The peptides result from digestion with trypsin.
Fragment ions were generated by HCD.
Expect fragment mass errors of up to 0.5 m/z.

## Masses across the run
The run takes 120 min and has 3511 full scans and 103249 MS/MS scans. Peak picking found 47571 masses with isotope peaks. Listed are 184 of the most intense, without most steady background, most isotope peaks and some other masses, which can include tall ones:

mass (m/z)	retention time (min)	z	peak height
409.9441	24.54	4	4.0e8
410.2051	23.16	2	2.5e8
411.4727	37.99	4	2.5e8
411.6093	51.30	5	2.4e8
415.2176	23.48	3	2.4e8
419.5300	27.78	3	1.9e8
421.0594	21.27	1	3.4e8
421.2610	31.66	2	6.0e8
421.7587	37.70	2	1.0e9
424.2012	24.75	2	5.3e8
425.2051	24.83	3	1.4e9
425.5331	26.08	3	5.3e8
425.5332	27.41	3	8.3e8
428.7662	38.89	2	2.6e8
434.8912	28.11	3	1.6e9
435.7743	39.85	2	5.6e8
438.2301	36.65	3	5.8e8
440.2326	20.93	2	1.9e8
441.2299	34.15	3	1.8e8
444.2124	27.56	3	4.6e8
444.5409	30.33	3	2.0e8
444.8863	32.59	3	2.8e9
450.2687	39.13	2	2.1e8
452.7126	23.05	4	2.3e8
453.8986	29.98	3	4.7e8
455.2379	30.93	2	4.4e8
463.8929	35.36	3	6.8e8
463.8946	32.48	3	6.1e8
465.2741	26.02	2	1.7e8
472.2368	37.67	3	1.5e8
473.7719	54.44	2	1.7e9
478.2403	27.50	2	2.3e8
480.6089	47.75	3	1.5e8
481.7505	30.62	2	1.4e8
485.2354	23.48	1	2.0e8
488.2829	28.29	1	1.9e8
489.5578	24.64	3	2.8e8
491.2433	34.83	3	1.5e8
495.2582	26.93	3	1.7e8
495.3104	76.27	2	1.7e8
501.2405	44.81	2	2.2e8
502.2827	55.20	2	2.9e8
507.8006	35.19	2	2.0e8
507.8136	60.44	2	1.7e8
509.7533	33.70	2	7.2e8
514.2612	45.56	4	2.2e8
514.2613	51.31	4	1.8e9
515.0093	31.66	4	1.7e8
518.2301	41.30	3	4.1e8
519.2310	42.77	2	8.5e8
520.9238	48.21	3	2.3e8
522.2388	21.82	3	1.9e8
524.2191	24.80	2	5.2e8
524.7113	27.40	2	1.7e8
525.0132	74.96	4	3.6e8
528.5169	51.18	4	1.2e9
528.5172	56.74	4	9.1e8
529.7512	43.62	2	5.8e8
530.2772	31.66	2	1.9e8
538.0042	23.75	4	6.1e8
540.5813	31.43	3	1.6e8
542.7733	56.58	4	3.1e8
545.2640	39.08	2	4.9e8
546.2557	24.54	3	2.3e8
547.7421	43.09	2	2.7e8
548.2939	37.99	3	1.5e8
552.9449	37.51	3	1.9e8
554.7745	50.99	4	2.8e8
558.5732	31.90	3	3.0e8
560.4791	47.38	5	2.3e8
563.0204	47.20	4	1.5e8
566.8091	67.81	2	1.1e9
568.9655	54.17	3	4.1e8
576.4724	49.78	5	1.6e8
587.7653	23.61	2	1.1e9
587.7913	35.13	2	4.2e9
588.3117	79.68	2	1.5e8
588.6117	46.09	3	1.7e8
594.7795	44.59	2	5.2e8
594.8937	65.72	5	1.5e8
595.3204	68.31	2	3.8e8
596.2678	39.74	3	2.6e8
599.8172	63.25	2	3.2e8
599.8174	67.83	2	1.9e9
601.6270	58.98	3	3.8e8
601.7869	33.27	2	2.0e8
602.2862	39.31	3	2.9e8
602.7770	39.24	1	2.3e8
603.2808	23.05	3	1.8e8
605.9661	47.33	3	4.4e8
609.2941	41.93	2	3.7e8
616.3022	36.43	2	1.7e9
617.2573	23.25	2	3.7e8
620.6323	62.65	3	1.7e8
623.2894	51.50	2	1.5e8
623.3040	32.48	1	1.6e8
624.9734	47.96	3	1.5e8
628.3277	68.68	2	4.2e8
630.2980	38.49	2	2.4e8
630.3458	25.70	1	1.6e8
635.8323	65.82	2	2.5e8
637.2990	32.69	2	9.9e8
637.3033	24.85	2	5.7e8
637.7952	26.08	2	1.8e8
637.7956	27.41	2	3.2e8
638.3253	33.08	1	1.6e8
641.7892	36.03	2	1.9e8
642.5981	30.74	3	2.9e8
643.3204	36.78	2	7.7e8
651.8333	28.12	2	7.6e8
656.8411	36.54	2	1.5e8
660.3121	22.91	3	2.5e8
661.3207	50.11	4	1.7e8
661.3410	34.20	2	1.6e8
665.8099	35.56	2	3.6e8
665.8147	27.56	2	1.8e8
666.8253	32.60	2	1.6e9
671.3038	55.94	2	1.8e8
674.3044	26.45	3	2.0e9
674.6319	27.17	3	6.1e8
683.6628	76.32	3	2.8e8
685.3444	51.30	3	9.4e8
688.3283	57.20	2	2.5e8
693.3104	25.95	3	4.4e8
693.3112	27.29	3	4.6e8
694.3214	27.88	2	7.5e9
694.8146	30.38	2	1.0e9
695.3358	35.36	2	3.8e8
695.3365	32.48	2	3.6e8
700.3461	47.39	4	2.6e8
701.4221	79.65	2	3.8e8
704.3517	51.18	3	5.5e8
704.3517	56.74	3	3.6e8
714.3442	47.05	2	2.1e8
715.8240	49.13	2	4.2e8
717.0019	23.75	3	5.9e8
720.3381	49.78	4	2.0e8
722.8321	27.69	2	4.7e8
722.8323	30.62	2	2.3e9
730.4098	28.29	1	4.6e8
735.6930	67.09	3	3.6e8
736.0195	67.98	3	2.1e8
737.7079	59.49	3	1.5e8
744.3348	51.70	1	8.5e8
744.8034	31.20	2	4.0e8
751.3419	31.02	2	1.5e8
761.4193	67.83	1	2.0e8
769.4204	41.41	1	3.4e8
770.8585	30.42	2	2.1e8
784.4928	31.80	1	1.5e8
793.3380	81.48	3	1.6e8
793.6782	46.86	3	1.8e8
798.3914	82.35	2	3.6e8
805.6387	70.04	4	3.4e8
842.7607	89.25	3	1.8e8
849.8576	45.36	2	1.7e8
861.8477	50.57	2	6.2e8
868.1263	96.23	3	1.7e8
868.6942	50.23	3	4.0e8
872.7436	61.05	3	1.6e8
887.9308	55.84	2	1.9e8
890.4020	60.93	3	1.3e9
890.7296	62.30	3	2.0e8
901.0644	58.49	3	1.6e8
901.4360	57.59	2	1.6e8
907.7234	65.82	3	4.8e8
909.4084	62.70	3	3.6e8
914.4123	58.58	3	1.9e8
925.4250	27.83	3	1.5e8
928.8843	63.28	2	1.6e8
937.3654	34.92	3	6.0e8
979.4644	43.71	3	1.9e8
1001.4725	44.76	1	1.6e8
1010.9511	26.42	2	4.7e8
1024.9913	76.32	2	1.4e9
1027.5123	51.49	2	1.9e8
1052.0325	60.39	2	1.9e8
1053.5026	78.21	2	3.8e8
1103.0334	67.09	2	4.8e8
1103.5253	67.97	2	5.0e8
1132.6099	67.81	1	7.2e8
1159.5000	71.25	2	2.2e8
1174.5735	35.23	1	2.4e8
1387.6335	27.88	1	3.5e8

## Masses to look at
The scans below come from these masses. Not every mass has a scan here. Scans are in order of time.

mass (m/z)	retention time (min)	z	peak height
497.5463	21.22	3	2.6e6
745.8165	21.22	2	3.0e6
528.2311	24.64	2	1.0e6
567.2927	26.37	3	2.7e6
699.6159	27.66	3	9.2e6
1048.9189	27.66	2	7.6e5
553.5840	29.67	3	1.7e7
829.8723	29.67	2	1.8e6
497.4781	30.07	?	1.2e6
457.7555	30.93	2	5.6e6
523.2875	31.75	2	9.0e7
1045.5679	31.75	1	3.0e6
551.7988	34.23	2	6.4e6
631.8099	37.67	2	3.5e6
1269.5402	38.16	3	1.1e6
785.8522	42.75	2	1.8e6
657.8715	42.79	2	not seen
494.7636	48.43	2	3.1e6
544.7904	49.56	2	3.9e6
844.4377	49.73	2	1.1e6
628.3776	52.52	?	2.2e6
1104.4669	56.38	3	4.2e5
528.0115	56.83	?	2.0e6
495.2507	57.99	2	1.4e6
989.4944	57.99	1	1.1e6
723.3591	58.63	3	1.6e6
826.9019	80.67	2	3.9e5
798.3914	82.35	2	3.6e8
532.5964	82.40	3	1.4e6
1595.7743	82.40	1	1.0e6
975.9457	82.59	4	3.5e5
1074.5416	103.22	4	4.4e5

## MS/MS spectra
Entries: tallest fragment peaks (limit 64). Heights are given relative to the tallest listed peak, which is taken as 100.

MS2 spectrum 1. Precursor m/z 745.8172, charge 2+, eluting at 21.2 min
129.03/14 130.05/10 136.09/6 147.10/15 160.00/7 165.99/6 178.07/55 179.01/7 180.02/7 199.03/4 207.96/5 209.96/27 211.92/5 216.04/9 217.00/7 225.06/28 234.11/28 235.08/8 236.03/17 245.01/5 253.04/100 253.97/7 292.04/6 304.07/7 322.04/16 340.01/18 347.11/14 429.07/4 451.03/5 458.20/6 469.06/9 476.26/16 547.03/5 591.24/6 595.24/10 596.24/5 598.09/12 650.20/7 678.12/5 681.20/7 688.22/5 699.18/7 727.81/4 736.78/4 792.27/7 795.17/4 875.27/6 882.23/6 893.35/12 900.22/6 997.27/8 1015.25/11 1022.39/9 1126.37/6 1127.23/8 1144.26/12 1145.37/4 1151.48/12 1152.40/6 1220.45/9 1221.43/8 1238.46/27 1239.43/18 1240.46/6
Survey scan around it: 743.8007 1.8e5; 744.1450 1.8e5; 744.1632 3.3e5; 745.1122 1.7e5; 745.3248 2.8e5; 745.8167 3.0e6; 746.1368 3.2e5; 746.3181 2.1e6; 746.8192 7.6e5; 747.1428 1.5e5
Peptide call: DHSEETNSDELSK (secure, 99%)
Ion assignments: {"y1-18": 129.03, "y1": 147.10, "y2-18": 216.04, "a2": 225.06, "y2": 234.11, "b2-17": 236.03, "b2": 253.04, "b3-18": 322.04, "b3": 340.01, "y3": 347.11, "b4-18": 451.03, "y4-18": 458.20, "b4": 469.06, "y4": 476.26, "y5": 591.24, "b5": 598.09, "y6": 678.12, "b6-18": 681.20, "y12(2+)": 688.22, "b6": 699.18, "p-18(2+)": 736.78, "y7": 792.27, "b7-18": 795.17, "y8-18": 875.27, "b8-18": 882.23, "y8": 893.35, "b8": 900.22, "b9-18": 997.27, "b9": 1015.25, "y9": 1022.39, "b10-18": 1126.37, "b10-17": 1127.23, "b10": 1144.26, "b10+i": 1145.37, "y10": 1151.48, "y10+i": 1152.40, "y11-18": 1220.45, "y11": 1238.46}

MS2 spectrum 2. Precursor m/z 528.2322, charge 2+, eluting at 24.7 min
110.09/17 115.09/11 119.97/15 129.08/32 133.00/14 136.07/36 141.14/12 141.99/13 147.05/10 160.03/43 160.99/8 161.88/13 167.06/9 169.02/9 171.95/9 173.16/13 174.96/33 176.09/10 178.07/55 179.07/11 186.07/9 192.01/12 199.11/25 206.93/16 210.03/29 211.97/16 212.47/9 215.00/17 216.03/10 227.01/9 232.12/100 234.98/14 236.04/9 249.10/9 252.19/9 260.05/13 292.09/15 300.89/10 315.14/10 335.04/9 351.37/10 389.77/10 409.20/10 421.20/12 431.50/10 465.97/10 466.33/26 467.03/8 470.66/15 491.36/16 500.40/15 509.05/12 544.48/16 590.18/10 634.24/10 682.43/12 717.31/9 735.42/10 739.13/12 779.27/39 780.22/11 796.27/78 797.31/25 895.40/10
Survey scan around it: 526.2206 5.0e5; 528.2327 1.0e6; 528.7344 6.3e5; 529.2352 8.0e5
Peptide call: C[+57.0215]VNTDGSFR (secure, 99%)
Ion assignments: {"imm(F)": 119.97, "a1": 133.00, "y1": 174.96, "a2": 232.12, "b2": 260.05, "y3": 409.20, "y4": 466.33, "b5": 590.18, "y6": 682.43, "y7-17": 779.27, "y7-17+i": 780.22, "y7": 796.27, "y7+i": 797.31, "y8": 895.40}

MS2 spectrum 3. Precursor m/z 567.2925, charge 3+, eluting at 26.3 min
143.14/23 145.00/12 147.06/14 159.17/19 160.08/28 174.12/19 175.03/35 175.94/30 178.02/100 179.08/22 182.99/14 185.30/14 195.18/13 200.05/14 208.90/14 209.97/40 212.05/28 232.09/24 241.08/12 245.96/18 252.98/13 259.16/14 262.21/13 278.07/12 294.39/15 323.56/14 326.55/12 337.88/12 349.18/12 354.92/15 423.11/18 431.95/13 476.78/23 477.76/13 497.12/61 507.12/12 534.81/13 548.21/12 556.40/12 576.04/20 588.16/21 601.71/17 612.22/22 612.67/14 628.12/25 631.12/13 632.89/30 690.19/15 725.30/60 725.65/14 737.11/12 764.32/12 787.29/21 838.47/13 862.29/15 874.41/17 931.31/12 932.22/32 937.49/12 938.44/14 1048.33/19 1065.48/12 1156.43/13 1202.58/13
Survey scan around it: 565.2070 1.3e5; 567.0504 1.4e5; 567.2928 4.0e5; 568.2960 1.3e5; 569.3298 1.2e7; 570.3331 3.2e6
Peptide call: TGQPNHQVLLDGAHGR (secure, 99%)
Ion assignments: {"b2": 159.17, "y1": 175.03, "y3(2+)": 185.30, "y2": 232.09, "a3": 259.16, "b8(2+)": 431.95, "y5": 497.12, "y11(2+)": 601.71, "y6": 612.22, "y7": 725.30, "y8": 838.47, "b8": 862.29, "y9": 937.49, "y10": 1065.48, "y11": 1202.58}

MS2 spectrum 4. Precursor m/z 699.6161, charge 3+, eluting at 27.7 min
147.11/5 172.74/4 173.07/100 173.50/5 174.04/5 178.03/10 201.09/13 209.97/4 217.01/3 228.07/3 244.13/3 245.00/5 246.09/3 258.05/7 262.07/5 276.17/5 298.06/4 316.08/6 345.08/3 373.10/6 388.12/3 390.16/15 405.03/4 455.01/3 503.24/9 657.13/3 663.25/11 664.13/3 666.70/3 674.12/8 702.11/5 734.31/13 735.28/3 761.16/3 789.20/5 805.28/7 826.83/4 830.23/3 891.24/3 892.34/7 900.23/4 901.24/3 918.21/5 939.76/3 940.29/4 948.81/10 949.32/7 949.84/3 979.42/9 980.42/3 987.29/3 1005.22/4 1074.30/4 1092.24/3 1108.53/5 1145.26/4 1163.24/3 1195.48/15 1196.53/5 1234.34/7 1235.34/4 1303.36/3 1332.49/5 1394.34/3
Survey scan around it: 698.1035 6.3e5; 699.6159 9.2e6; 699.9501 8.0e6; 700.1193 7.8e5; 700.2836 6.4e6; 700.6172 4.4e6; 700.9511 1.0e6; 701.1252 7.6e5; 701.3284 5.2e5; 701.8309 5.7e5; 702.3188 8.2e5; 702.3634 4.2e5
Peptide call: SLDEC[+57.0215]C[+57.0215]HSESSAAC[+57.0215]LNEK (secure, 99%)
Ion assignments: {"y1": 147.11, "a2": 173.07, "b2": 201.09, "y2-18": 258.05, "y2": 276.17, "b3-18": 298.06, "b3": 316.08, "y3-17": 373.10, "y3": 390.16, "y4": 503.24, "y5": 663.25, "y5+i": 664.13, "y12(2+)": 666.70, "y6": 734.31, "y6+i": 735.28, "y7": 805.28, "y14(2+)": 826.83, "y15(2+)": 891.24, "y8": 892.34, "y16(2+)": 948.81, "y9": 979.42, "y9+i": 980.42, "y10": 1108.53, "y11": 1195.48, "y11+i": 1196.53, "y12": 1332.49}

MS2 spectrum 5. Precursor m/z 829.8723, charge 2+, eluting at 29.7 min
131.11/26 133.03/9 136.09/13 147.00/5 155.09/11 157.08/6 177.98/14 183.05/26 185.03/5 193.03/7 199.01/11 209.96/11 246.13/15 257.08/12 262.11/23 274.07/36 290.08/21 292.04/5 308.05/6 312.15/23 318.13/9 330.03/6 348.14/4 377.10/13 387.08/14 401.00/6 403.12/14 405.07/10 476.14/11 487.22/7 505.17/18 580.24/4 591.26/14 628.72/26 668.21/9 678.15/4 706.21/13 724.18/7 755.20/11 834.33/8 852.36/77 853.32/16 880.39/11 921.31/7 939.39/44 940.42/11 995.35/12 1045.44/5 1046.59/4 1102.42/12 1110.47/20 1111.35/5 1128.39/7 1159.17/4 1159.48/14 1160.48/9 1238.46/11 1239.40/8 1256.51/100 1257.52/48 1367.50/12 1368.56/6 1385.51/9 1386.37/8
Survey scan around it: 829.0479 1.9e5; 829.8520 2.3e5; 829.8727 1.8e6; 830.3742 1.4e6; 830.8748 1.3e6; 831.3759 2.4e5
Peptide call: IC[+57.0215]EPGYSPSYKDDK (secure, 99%)
Ion assignments: {"imm(Y)": 136.09, "y1": 147.00, "a2": 246.13, "b2-17": 257.08, "y2": 262.11, "b2": 274.07, "y3": 377.10, "b3": 403.12, "y4-18": 487.22, "y4": 505.17, "y10(2+)": 580.24, "y11(2+)": 628.72, "y5": 668.21, "y6": 755.20, "y7-18": 834.33, "y7": 852.36, "y7+i": 853.32, "y8-18": 921.31, "y8": 939.39, "y8+i": 940.42, "y9": 1102.42, "y10": 1159.48, "y10+i": 1160.48, "y11-18": 1238.46, "y11-18+i": 1239.40, "y11": 1256.51, "y11+i": 1257.52, "y12-18": 1367.50, "y12": 1385.51, "y12+i": 1386.37}

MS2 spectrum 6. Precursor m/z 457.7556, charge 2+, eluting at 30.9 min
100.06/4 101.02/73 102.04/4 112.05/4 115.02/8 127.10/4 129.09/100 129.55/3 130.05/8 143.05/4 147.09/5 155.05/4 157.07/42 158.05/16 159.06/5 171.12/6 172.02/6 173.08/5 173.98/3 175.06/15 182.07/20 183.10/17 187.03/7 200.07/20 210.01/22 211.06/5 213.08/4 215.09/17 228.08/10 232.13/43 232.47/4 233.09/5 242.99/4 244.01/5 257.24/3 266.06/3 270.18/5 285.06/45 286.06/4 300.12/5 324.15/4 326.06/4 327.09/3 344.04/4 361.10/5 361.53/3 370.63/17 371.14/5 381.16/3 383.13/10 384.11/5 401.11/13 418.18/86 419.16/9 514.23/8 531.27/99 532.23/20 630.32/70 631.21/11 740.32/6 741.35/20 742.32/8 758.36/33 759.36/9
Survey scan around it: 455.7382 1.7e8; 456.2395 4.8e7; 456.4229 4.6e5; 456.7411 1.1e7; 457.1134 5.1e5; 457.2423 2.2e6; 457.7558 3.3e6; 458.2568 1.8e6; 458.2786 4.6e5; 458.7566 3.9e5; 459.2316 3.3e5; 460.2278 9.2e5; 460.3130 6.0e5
Peptide call: GVQVLGEGR (secure, 99%)
Ion assignments: {"a2": 129.09, "b2": 157.07, "y1": 175.06, "y2-17": 215.09, "y2": 232.13, "b3": 285.06, "y3": 361.10, "y4-17": 401.11, "y4": 418.18, "y4+i": 419.16, "y5-17": 514.23, "y5": 531.27, "y5+i": 532.23, "y6": 630.32, "y6+i": 631.21, "b8": 740.32, "y7-17": 741.35, "y7-17+i": 742.32, "y7": 758.36, "y7+i": 759.36}

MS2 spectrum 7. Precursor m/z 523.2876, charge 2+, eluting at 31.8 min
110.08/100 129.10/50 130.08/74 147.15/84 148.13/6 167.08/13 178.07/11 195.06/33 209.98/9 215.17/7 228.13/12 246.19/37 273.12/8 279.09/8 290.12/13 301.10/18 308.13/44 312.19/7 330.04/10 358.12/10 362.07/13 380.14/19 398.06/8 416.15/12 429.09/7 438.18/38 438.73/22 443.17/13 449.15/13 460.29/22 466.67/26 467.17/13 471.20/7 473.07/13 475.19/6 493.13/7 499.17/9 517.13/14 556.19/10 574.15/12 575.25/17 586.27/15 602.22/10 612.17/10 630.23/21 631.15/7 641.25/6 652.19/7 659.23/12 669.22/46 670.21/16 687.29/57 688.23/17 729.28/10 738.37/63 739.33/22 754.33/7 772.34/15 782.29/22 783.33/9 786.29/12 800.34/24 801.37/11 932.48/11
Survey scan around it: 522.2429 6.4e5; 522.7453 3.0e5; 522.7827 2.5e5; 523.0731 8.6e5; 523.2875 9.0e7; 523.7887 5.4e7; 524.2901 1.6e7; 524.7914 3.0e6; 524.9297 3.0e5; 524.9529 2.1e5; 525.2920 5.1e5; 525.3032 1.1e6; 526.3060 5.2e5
Peptide call: LGHYDTLVK (secure, 99%)
Ion assignments: {"imm(H)": 110.08, "y1-18": 129.10, "y1-17": 130.08, "y1": 147.15, "y2-18": 228.13, "y2": 246.19, "b3-18": 290.12, "b3": 308.13, "y7(2+)": 438.18, "a4 or y4-17": 443.17, "y4": 460.29, "b4": 471.20, "y5": 575.25, "b5": 586.27, "b6-18": 669.22, "b6-18+i": 670.21, "b6": 687.29, "b6+i": 688.23, "y6": 738.37, "y6+i": 739.33, "a7": 772.34, "b7-18": 782.29, "b7-18+i": 783.33, "b7": 800.34, "b7+i": 801.37, "y8": 932.48}

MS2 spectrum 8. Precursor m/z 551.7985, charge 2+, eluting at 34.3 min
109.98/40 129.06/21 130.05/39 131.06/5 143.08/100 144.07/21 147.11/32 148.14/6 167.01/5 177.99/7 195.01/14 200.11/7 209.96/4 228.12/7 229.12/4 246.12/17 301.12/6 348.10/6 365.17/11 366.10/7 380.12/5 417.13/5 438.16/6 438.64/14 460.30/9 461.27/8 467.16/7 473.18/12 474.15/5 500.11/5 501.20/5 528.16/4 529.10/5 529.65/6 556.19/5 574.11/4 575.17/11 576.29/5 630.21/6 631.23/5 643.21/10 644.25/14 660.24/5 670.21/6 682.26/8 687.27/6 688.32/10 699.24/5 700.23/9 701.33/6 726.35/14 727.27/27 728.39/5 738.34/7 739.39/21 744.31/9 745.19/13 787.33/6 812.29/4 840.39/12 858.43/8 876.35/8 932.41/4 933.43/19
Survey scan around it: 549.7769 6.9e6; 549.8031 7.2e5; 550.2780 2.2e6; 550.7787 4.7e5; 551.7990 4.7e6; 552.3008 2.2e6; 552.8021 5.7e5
Against scan 7, this peptide measures about 57.02 Da heavier. Recurring here: that scan's y1, y2, y4, y5, y6, y7(2+) and y8. Moved by the same mass: that scan's b3 to 365.17, b4 to 528.16, b5 to 643.21, b6 to 744.31.
Peptide call: [+57.0215]-LGHYDTLVK (favoured, 80%); else LGH[+57.0215]YDTLVK (outside chance, 5%); else other (outside chance, 15%)
Ion assignments, taking the likeliest candidate: {"imm(H)": 109.98, "y1-18": 129.06, "y1-17": 130.05, "a1": 143.08, "y1": 147.11, "a2": 200.11, "y2": 246.12, "b3": 365.17, "y7(2+)": 438.16, "y4": 460.30, "b4": 528.16, "y5": 575.17, "y5+i": 576.29, "b5": 643.21, "b6-18": 726.35, "y6": 738.34, "b6": 744.31, "y7-17": 858.43, "y8": 932.41}

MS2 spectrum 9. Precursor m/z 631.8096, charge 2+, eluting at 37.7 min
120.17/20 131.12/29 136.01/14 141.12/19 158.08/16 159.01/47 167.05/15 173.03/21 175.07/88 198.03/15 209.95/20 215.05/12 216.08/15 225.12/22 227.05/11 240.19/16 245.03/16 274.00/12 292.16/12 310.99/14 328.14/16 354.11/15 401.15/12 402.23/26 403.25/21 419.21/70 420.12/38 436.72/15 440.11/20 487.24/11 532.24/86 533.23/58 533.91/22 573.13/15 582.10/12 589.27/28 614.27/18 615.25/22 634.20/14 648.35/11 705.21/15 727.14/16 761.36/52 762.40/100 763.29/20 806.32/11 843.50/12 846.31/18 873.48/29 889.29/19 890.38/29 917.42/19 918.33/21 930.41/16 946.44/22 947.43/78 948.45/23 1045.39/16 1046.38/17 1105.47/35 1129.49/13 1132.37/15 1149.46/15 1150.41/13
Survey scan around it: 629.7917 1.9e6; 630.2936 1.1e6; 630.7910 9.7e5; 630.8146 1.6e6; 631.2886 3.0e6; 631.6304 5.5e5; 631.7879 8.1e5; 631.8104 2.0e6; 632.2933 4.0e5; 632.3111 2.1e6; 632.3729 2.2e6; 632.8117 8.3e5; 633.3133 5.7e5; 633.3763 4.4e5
Peptide call: GTGTGQGGDIPFR (secure, 99%)
Ion assignments: {"imm(F)": 120.17, "a2": 131.12, "b2-18": 141.12, "y1-17": 158.08, "b2": 159.01, "y1": 175.07, "b3-18": 198.03, "b3": 216.08, "y3-18": 401.15, "y3-17": 402.23, "y3": 419.21, "y4": 532.24, "y7": 761.36, "y8": 889.29, "y9": 946.44}

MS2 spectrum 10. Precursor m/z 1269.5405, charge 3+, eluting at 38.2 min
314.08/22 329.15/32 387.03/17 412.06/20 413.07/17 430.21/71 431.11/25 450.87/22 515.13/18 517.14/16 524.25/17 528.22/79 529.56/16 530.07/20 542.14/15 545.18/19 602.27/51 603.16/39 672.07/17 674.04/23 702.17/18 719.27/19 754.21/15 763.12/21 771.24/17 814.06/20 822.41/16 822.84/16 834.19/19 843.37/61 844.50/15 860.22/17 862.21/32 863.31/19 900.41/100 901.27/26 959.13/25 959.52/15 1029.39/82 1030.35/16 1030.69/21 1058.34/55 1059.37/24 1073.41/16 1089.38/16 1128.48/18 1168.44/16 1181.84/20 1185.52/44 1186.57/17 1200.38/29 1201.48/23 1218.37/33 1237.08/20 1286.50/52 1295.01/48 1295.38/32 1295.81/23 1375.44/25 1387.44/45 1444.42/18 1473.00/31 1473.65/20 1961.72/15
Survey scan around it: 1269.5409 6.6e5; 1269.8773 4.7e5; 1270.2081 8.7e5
Peptide call: VPTDEC[+57.0215]C[+57.0215]PVC[+57.0215]PEGQESTTDQETTGVEGP[+15.9949]KGDTGPR (favoured, 65%); else other (outside chance, 35%)
Ion assignments: {"y3": 329.15, "y4-18": 412.06, "y4": 430.21, "y4+i": 431.11, "y9(2+)": 450.87, "y10(2+)": 515.13, "b5-18": 524.25, "b5": 542.14, "y5": 545.18, "y6": 602.27, "b6": 702.17, "y16(2+)": 822.84, "a7": 834.19, "y8": 843.37, "y8+i": 844.50, "b7": 862.21, "b7+i": 863.31, "y9": 900.41, "y9+i": 901.27, "y10": 1029.39, "y10+i": 1030.35, "b9": 1058.34, "b9+i": 1059.37, "y21(2+) or y30(3+)": 1089.38, "y11": 1128.48, "y12-17": 1168.44, "y23(2+)": 1181.84, "y12": 1185.52, "y12+i": 1186.57, "b10-18": 1200.38, "b10-18+i": 1201.48, "b10": 1218.37, "y13": 1286.50, "y25(2+)": 1295.01, "y26(2+)": 1375.44, "y14": 1387.44, "b12": 1444.42, "y28(2+)": 1473.00, "y19": 1961.72}

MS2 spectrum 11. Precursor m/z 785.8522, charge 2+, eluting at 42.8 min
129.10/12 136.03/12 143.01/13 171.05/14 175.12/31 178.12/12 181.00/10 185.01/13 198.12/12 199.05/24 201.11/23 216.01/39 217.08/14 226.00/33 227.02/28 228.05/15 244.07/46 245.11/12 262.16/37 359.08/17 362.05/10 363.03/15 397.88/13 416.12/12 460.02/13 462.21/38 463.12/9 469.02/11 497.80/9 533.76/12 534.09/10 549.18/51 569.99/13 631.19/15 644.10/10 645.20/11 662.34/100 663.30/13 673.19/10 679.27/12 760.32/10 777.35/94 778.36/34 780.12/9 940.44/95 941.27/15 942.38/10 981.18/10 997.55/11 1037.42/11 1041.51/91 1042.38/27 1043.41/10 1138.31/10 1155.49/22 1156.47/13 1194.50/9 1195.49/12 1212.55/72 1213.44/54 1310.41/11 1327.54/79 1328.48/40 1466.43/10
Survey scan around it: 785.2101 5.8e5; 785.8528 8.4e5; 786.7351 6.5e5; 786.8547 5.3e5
Peptide call: NEDGNTYDLSSLSR (secure, 99%)
Ion assignments: {"imm(Y)": 136.03, "y1": 175.12, "a2": 216.01, "b2-18": 226.00, "b2": 244.07, "y2": 262.16, "b3": 359.08, "b4": 416.12, "y4": 462.21, "y4+i": 463.12, "y5": 549.18, "b6": 631.19, "y6": 662.34, "y6+i": 663.30, "y7-17": 760.32, "y7": 777.35, "y7+i": 778.36, "y8": 940.44, "y8+i": 941.27, "y9": 1041.51, "y9+i": 1042.38, "y10": 1155.49, "y10+i": 1156.47, "y11-18": 1194.50, "y11-17": 1195.49, "y11": 1212.55, "y11+i": 1213.44, "y12": 1327.54, "y12+i": 1328.48}

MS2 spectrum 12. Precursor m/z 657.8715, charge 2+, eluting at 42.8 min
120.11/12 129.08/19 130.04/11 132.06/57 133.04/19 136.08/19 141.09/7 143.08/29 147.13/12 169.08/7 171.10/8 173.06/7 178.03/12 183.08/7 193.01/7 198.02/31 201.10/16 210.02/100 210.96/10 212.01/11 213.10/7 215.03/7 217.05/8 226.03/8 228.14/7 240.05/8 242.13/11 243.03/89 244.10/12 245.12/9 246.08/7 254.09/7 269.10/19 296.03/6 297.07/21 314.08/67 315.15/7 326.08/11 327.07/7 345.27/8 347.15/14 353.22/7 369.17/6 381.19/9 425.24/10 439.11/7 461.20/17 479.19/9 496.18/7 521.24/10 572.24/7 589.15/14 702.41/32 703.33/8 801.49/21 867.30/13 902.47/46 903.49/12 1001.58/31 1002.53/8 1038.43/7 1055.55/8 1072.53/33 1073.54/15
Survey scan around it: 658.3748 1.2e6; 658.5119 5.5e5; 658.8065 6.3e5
Peptide call: GGQAVTVLQNTVK (secure, 99%)
Ion assignments: {"y1-18": 129.08, "y1": 147.13, "a3": 215.03, "b3-17": 226.03, "y2-18": 228.14, "b3": 243.03, "y2": 246.08, "b4-18": 296.03, "b4-17": 297.07, "b4": 314.08, "y3": 347.15, "y4": 461.20, "b6-18": 496.18, "y5-17": 572.24, "y5": 589.15, "y6": 702.41, "y6+i": 703.33, "y7": 801.49, "y8": 902.47, "y8+i": 903.49, "y9": 1001.58, "y9+i": 1002.53, "y10-17": 1055.55, "y10": 1072.53, "y10+i": 1073.54}

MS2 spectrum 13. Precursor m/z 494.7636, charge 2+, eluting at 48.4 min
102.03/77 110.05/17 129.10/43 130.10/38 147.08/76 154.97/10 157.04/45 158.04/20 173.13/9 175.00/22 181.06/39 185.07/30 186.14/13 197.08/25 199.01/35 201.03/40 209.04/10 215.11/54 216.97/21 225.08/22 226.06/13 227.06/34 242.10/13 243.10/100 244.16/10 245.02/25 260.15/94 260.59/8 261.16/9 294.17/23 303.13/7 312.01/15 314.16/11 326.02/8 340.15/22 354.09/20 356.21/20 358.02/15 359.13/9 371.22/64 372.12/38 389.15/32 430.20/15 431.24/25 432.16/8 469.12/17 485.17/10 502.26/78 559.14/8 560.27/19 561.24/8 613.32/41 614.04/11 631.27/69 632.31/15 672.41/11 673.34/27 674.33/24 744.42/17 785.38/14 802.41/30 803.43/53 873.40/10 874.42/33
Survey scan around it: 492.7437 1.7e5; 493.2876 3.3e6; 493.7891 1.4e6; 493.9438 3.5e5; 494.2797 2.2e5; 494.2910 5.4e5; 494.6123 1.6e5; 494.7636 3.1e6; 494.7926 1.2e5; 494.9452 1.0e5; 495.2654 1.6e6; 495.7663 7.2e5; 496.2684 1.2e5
Peptide call: EDLLEELK (favoured, 65%); else EDLELELK (outside chance, 30%)
Ion assignments, taking the likeliest candidate: {"a1": 102.03, "y1-18": 129.10, "y1": 147.08, "a2": 216.97, "b2-18": 227.06, "y2-18": 242.10, "b2": 245.02, "y2": 260.15, "b3-18": 340.15, "b3": 358.02, "y3": 389.15, "y7(2+)": 430.20, "y5": 631.27, "y5+i": 632.31, "y6": 744.42}

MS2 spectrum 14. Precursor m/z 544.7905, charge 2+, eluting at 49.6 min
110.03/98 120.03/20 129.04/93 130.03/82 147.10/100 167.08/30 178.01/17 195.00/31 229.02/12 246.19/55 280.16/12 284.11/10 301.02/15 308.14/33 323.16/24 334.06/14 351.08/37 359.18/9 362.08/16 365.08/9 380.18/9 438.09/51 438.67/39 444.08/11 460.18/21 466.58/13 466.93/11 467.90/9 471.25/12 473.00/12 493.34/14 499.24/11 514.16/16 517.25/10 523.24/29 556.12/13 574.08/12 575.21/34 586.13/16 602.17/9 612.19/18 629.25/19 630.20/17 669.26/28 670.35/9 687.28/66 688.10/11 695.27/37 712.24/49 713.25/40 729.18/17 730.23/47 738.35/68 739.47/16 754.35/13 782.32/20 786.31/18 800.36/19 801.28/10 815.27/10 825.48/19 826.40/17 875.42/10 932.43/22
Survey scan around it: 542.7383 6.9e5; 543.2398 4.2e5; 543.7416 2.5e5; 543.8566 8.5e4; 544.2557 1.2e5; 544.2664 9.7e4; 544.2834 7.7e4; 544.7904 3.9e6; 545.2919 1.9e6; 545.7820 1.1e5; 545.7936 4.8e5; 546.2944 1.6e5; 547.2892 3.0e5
Compared with scan 7, the neutral mass is about 43.01 Da heavier. Shared peaks include that scan's y1, y2, y4, y5, y6, y7(2+) and y8. Shifted by that mass: that scan's b3 to 351.08, b4 to 514.16, b5 to 629.25, b6 to 730.23.
Peptide call: [+43.0058]-LGHYDTLVK (probable, 90%)
Ion assignments: {"imm(H)": 110.03, "a1": 129.04, "y1": 147.10, "y2": 246.19, "a3": 323.16, "b3": 351.08, "y3": 359.18, "y7(2+)": 438.09, "y4": 460.18, "y8(2+)": 466.93, "b4": 514.16, "y5": 575.21, "b5": 629.25, "b6-18": 712.24, "b6": 730.23, "y6": 738.35, "y6+i": 739.47, "y7": 875.42, "y8": 932.43}

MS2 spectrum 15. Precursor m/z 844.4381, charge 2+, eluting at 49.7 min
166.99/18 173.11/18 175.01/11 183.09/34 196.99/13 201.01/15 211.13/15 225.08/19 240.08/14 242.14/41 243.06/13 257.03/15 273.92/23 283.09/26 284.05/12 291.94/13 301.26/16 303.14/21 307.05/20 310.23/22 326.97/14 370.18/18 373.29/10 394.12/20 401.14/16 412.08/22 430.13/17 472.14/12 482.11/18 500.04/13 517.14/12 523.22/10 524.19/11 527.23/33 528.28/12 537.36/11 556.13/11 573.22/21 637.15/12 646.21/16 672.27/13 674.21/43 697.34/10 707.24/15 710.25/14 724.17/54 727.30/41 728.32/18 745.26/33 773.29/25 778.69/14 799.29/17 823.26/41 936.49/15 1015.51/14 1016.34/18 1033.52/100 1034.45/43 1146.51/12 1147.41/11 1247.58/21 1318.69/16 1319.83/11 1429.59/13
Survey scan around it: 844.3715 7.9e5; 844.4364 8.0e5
Peptide call: LQQATLPIVSNTDC[+57.0215]K (secure, 99%)
Ion assignments: {"b2-17": 225.08, "b2": 242.14, "y2": 307.05, "b3": 370.18, "y7(2+)": 412.08, "y9(2+)": 517.14, "y4": 523.22, "b5-18": 524.19, "y5": 637.15, "y6-17": 707.24, "y6": 724.17, "y7": 823.26, "y8": 936.49, "y9": 1033.52, "y9+i": 1034.45, "y10": 1146.51, "y10+i": 1147.41, "y11": 1247.58, "y12": 1318.69, "y12+i": 1319.83}

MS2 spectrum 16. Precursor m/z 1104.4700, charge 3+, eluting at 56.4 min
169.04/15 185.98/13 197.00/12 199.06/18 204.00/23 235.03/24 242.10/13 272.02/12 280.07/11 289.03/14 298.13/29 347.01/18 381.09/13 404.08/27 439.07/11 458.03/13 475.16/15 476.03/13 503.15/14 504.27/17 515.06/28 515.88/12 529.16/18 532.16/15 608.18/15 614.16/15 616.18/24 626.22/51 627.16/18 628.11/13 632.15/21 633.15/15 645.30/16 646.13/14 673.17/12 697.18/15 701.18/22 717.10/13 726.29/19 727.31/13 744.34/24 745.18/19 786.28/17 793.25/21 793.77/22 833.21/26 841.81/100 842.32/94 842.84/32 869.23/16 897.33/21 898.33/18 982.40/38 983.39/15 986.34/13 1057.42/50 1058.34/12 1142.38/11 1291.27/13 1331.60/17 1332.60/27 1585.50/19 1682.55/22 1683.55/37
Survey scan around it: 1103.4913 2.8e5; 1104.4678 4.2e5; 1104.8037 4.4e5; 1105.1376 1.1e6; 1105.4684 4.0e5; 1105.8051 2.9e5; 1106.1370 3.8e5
Peptide call: IQC[+57.0215]QDVLEC[+57.0215]ADPVTPPGEC[+57.0215]C[+57.0215]PVC[+57.0215]PHTTGGG (probable, 90%)
Ion assignments: {"b2": 242.10, "y6": 529.16, "y7-18": 608.18, "y7": 626.22, "b5": 645.30, "b6-18": 726.29, "b6": 744.34, "y8": 786.28, "y15(2+)": 793.77, "y16(2+)": 841.81, "y10": 982.40, "y10+i": 983.39, "b8": 986.34, "y11": 1142.38, "b11": 1332.60, "y15": 1585.50, "y16": 1682.55}

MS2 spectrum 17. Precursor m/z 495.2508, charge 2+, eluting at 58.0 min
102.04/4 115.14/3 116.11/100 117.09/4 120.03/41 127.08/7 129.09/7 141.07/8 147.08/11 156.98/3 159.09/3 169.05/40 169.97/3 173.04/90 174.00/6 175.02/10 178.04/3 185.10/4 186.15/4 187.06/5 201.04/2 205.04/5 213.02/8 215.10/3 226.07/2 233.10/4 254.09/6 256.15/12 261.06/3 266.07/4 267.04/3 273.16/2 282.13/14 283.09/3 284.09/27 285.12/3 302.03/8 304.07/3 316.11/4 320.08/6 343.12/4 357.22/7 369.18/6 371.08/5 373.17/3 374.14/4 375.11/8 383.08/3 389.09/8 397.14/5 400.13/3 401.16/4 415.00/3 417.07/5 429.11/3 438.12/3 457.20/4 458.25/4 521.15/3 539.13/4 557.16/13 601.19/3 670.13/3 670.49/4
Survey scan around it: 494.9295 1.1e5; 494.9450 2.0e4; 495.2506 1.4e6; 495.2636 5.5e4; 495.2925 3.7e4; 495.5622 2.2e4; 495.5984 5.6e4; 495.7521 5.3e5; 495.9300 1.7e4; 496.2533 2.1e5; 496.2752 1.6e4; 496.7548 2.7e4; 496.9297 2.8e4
Peptide call: SSVDPAIFGP (secure, 99%)
Ion assignments: {"y1": 116.11, "imm(F)": 120.03, "a2": 147.08, "b2-18": 156.98, "y2": 173.04, "b2": 175.02, "b3-18": 256.15, "y3": 320.08, "b4-18": 371.08, "b4": 389.09, "b6": 557.16, "y6": 601.19}

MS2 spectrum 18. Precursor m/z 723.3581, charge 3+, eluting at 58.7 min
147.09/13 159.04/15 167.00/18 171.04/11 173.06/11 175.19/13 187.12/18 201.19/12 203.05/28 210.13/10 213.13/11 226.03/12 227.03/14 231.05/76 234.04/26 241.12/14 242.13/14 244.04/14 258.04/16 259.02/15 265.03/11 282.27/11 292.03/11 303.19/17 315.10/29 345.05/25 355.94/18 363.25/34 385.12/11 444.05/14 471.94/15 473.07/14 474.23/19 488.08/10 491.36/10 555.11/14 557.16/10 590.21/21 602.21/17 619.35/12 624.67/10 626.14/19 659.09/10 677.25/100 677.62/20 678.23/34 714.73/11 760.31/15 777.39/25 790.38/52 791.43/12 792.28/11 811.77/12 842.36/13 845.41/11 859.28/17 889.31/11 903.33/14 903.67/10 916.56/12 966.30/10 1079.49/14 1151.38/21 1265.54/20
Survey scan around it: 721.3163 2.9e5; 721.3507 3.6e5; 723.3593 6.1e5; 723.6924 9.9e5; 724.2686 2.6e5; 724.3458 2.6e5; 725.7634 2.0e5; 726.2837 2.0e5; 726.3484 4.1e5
Peptide call: TEEELKEYENLISVQESK (secure, 99%)
Ion assignments: {"y1": 147.09, "a2": 203.05, "b2-18": 213.13, "b2": 231.05, "y2": 234.04, "y3-18": 345.05, "y3": 363.25, "y4-17": 474.23, "y4": 491.36, "y5": 590.21, "b5": 602.21, "y6": 677.25, "y7": 790.38, "y7+i": 791.43, "b7-17": 842.36, "b7": 859.28, "y8 or b15(2+)": 903.33, "b9": 1151.38, "b10": 1265.54}

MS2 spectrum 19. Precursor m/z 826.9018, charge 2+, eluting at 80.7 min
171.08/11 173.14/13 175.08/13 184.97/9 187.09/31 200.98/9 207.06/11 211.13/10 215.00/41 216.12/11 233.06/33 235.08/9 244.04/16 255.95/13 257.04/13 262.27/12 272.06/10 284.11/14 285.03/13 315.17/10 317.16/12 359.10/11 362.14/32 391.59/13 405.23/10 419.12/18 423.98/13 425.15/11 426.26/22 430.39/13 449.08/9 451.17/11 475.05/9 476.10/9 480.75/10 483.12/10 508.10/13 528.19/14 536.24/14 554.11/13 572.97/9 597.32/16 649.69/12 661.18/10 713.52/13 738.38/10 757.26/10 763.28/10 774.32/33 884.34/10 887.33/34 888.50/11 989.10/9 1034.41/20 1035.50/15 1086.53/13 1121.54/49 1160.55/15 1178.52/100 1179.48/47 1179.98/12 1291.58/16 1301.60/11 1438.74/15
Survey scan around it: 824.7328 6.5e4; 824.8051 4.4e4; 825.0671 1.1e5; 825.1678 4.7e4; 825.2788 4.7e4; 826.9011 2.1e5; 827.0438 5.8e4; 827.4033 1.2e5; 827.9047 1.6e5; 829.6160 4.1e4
Peptide call: DVFLGSFLYE[+57.0215]YSR (uncertain, 50%); else other (uncertain, 50%)
Ion assignments: {"y1": 175.08, "a2": 187.09, "b2": 215.00, "y2": 262.27, "b3": 362.14, "y3": 425.15, "a7": 738.38, "y5-17": 757.26, "y5": 774.32, "y6": 887.33, "y6+i": 888.50, "y7": 1034.41, "y7+i": 1035.50, "y8": 1121.54, "y9-18": 1160.55, "y9": 1178.52, "y9+i": 1179.48, "y10": 1291.58, "y11": 1438.74}

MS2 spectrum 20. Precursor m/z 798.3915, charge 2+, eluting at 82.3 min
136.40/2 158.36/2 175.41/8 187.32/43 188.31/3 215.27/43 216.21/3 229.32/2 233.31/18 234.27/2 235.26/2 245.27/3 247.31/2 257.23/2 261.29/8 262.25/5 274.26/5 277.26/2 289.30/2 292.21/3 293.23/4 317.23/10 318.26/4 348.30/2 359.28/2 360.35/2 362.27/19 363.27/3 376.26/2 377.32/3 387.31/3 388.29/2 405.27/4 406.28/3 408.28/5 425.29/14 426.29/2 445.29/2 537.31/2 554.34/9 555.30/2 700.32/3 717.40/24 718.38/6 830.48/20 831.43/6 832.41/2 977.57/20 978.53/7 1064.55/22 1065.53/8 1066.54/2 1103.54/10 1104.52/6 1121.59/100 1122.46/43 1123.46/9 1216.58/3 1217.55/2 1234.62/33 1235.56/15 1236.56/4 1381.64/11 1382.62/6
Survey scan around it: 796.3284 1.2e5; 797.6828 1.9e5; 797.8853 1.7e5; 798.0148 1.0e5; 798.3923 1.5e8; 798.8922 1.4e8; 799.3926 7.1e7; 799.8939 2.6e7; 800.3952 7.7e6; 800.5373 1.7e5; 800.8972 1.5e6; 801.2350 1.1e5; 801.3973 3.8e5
Peptide call: DVFLGSFLYEYSR (secure, 99%)
Ion assignments: {"a2": 187.32, "b2": 215.27, "y2-17": 245.27, "y2": 262.25, "b3": 362.27, "b3+i": 363.27, "y3-17": 408.28, "y3": 425.29, "y3+i": 426.29, "y4": 554.34, "y4+i": 555.30, "y5-17": 700.32, "y5": 717.40, "y5+i": 718.38, "y6": 830.48, "y6+i": 831.43, "y7": 977.57, "y7+i": 978.53, "y8": 1064.55, "y8+i": 1065.53, "y9-18": 1103.54, "y9": 1121.59, "y9+i": 1122.46, "y10-18": 1216.58, "y10-18+i": 1217.55, "y10": 1234.62, "y10+i": 1235.56, "y11": 1381.64, "y11+i": 1382.62}

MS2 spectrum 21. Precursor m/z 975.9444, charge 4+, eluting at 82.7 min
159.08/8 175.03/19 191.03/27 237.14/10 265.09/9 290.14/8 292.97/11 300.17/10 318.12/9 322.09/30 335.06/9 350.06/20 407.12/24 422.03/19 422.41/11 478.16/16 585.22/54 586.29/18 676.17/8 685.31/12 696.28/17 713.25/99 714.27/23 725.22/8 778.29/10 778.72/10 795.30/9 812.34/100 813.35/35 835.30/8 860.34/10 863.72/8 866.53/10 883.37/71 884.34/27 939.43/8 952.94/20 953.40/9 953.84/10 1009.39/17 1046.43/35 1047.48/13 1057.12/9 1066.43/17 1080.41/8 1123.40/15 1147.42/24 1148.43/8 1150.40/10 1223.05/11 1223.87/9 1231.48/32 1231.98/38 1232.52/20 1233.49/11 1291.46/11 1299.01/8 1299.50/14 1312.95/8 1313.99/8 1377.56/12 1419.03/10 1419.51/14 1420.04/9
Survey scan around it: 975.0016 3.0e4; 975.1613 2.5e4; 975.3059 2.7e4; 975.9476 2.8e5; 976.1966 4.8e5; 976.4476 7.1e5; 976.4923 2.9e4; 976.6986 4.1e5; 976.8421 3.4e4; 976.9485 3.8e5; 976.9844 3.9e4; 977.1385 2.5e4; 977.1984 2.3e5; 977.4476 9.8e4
Peptide call: YWGVASFLQKGNDDHWIIDTDYETYAVQYSC[+57.0215]R (secure, 99%)
Ion assignments: {"imm(W)": 159.08, "y1": 175.03, "y2-17": 318.12, "a2": 322.09, "y2": 335.06, "b2": 350.06, "b3": 407.12, "y3": 422.03, "a4": 478.16, "y4": 585.22, "y4+i": 586.29, "b12(2+)": 676.17, "y5": 713.25, "y5+i": 714.27, "y6-17": 795.30, "y6": 812.34, "y6+i": 813.35, "b15(2+)": 860.34, "y7": 883.37, "y7+i": 884.34, "b16(2+)": 952.94, "b17(2+)": 1009.39, "y8": 1046.43, "y8+i": 1047.48, "b18-18(2+)": 1057.12, "b18(2+)": 1066.43, "b19(2+)": 1123.40, "y9": 1147.42, "y9+i": 1148.43, "b21-17(2+) or b21-18(2+)": 1223.05, "b21(2+)": 1231.98, "b22(2+)": 1312.95, "b23(2+)": 1377.56}

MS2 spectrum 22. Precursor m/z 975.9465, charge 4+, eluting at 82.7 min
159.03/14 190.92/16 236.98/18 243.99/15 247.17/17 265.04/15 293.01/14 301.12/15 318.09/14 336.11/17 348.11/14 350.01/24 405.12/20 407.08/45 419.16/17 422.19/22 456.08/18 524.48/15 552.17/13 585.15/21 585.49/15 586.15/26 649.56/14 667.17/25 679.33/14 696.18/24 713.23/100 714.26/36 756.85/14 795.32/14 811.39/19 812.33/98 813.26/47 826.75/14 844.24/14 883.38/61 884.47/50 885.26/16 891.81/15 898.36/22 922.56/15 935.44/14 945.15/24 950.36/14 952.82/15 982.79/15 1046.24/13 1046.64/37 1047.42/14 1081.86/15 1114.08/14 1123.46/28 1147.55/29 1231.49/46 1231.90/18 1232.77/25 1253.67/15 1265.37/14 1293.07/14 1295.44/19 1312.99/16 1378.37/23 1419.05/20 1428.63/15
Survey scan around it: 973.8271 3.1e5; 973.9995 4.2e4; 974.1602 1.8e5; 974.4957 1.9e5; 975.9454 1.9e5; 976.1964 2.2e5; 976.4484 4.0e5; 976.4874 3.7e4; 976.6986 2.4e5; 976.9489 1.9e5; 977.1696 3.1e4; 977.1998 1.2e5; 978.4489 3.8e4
Same precursor as scan 21 and at about the same time. Shared peaks include scan 21's b22(2+), y3, y4, y5, y6, y7, y8 and y9.
Peptide call: YWGVASFLQKGNDDHWIIDTDYETYAVQYSC[+57.0215]R (probable, 90%)
Ion assignments: {"imm(W)": 159.03, "y2-17": 318.09, "b2": 350.01, "y3-17": 405.12, "b3": 407.08, "y3": 422.19, "y4": 585.15, "y5": 713.23, "y5+i": 714.26, "y6-17": 795.32, "b7": 811.39, "y6": 812.33, "y6+i": 813.26, "y7": 883.38, "y8": 1046.64, "b19(2+)": 1123.46, "y9": 1147.55, "b21(2+)": 1231.49, "b22(2+)": 1312.99, "b24(2+)": 1428.63}

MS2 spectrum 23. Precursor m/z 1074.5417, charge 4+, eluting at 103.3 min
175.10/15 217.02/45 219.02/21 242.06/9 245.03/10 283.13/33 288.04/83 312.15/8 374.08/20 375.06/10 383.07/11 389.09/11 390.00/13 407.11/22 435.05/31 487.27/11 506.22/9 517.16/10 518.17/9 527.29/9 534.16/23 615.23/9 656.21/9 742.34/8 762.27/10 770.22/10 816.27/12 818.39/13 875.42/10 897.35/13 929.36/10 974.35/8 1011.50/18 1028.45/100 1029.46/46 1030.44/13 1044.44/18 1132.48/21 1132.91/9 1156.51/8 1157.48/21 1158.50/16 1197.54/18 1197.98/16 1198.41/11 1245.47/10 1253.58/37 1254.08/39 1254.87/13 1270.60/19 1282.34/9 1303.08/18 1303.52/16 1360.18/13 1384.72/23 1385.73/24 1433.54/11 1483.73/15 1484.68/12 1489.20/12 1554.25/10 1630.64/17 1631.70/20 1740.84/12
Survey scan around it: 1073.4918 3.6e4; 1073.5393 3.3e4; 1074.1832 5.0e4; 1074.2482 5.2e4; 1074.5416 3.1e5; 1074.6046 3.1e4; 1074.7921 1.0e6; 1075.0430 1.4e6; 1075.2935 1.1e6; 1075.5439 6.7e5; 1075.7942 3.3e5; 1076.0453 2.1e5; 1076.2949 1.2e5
Peptide call: TDAFVPGQPFELQFLVLENEYQVFVNNKPIC[+57.0215]QFAHR (secure, 99%)
Ion assignments: {"y1": 175.10, "b2": 217.02, "b3": 288.04, "y2": 312.15, "y3": 383.07, "a4": 407.11, "b4": 435.05, "a5": 506.22, "b5": 534.16, "y12(2+)": 742.34, "b8": 816.27, "y6": 818.39, "y15(2+)": 929.36, "y8-17 or y16(2+)": 1011.50, "y8": 1028.45, "y8+i": 1029.46, "y18(2+)": 1132.48, "y9": 1156.51, "y19(2+) or y29-18(3+)": 1197.54, "y20(2+)": 1254.08, "y10": 1270.60, "y21(2+)": 1303.08, "y22(2+)": 1360.18, "y11": 1384.72, "y11+i": 1385.73, "y23(2+)": 1433.54, "y12": 1483.73, "y12+i": 1484.68, "y25(2+)": 1554.25, "y13": 1630.64, "y13+i": 1631.70, "y28(2+)": 1740.84}

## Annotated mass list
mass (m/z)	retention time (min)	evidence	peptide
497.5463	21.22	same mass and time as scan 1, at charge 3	DHSEETNSDELSK
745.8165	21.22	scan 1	DHSEETNSDELSK
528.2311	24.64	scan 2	C[+57.0215]VNTDGSFR
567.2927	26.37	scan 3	TGQPNHQVLLDGAHGR
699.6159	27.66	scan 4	SLDEC[+57.0215]C[+57.0215]HSESSAAC[+57.0215]LNEK
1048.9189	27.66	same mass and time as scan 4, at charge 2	SLDEC[+57.0215]C[+57.0215]HSESSAAC[+57.0215]LNEK
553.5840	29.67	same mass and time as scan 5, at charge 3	IC[+57.0215]EPGYSPSYKDDK
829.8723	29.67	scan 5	IC[+57.0215]EPGYSPSYKDDK
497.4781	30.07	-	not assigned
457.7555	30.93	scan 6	GVQVLGEGR
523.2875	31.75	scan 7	LGHYDTLVK
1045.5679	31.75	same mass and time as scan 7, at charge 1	LGHYDTLVK
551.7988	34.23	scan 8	[+57.0215]-LGHYDTLVK (site uncertain)
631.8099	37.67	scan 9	GTGTGQGGDIPFR
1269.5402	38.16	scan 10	VPTDEC[+57.0215]C[+57.0215]PVC[+57.0215]PEGQESTTDQETTGVEGP[+15.9949]KGDTGPR (uncertain)
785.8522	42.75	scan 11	NEDGNTYDLSSLSR
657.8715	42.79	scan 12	GGQAVTVLQNTVK
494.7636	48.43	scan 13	EDLLEELK (uncertain)
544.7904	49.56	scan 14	[+43.0058]-LGHYDTLVK
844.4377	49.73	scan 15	LQQATLPIVSNTDC[+57.0215]K
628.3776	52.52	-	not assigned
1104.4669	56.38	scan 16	IQC[+57.0215]QDVLEC[+57.0215]ADPVTPPGEC[+57.0215]C[+57.0215]PVC[+57.0215]PHTTGGG
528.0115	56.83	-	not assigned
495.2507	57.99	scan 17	SSVDPAIFGP
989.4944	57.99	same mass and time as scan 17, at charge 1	SSVDPAIFGP
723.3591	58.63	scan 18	TEEELKEYENLISVQESK
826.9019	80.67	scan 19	DVFLGSFLYE[+57.0215]YSR (only a guess)
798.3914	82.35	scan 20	DVFLGSFLYEYSR
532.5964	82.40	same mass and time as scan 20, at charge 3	DVFLGSFLYEYSR
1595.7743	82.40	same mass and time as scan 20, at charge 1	DVFLGSFLYEYSR
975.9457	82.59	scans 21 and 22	YWGVASFLQKGNDDHWIIDTDYETYAVQYSC[+57.0215]R
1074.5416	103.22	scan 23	TDAFVPGQPFELQFLVLENEYQVFVNNKPIC[+57.0215]QFAHR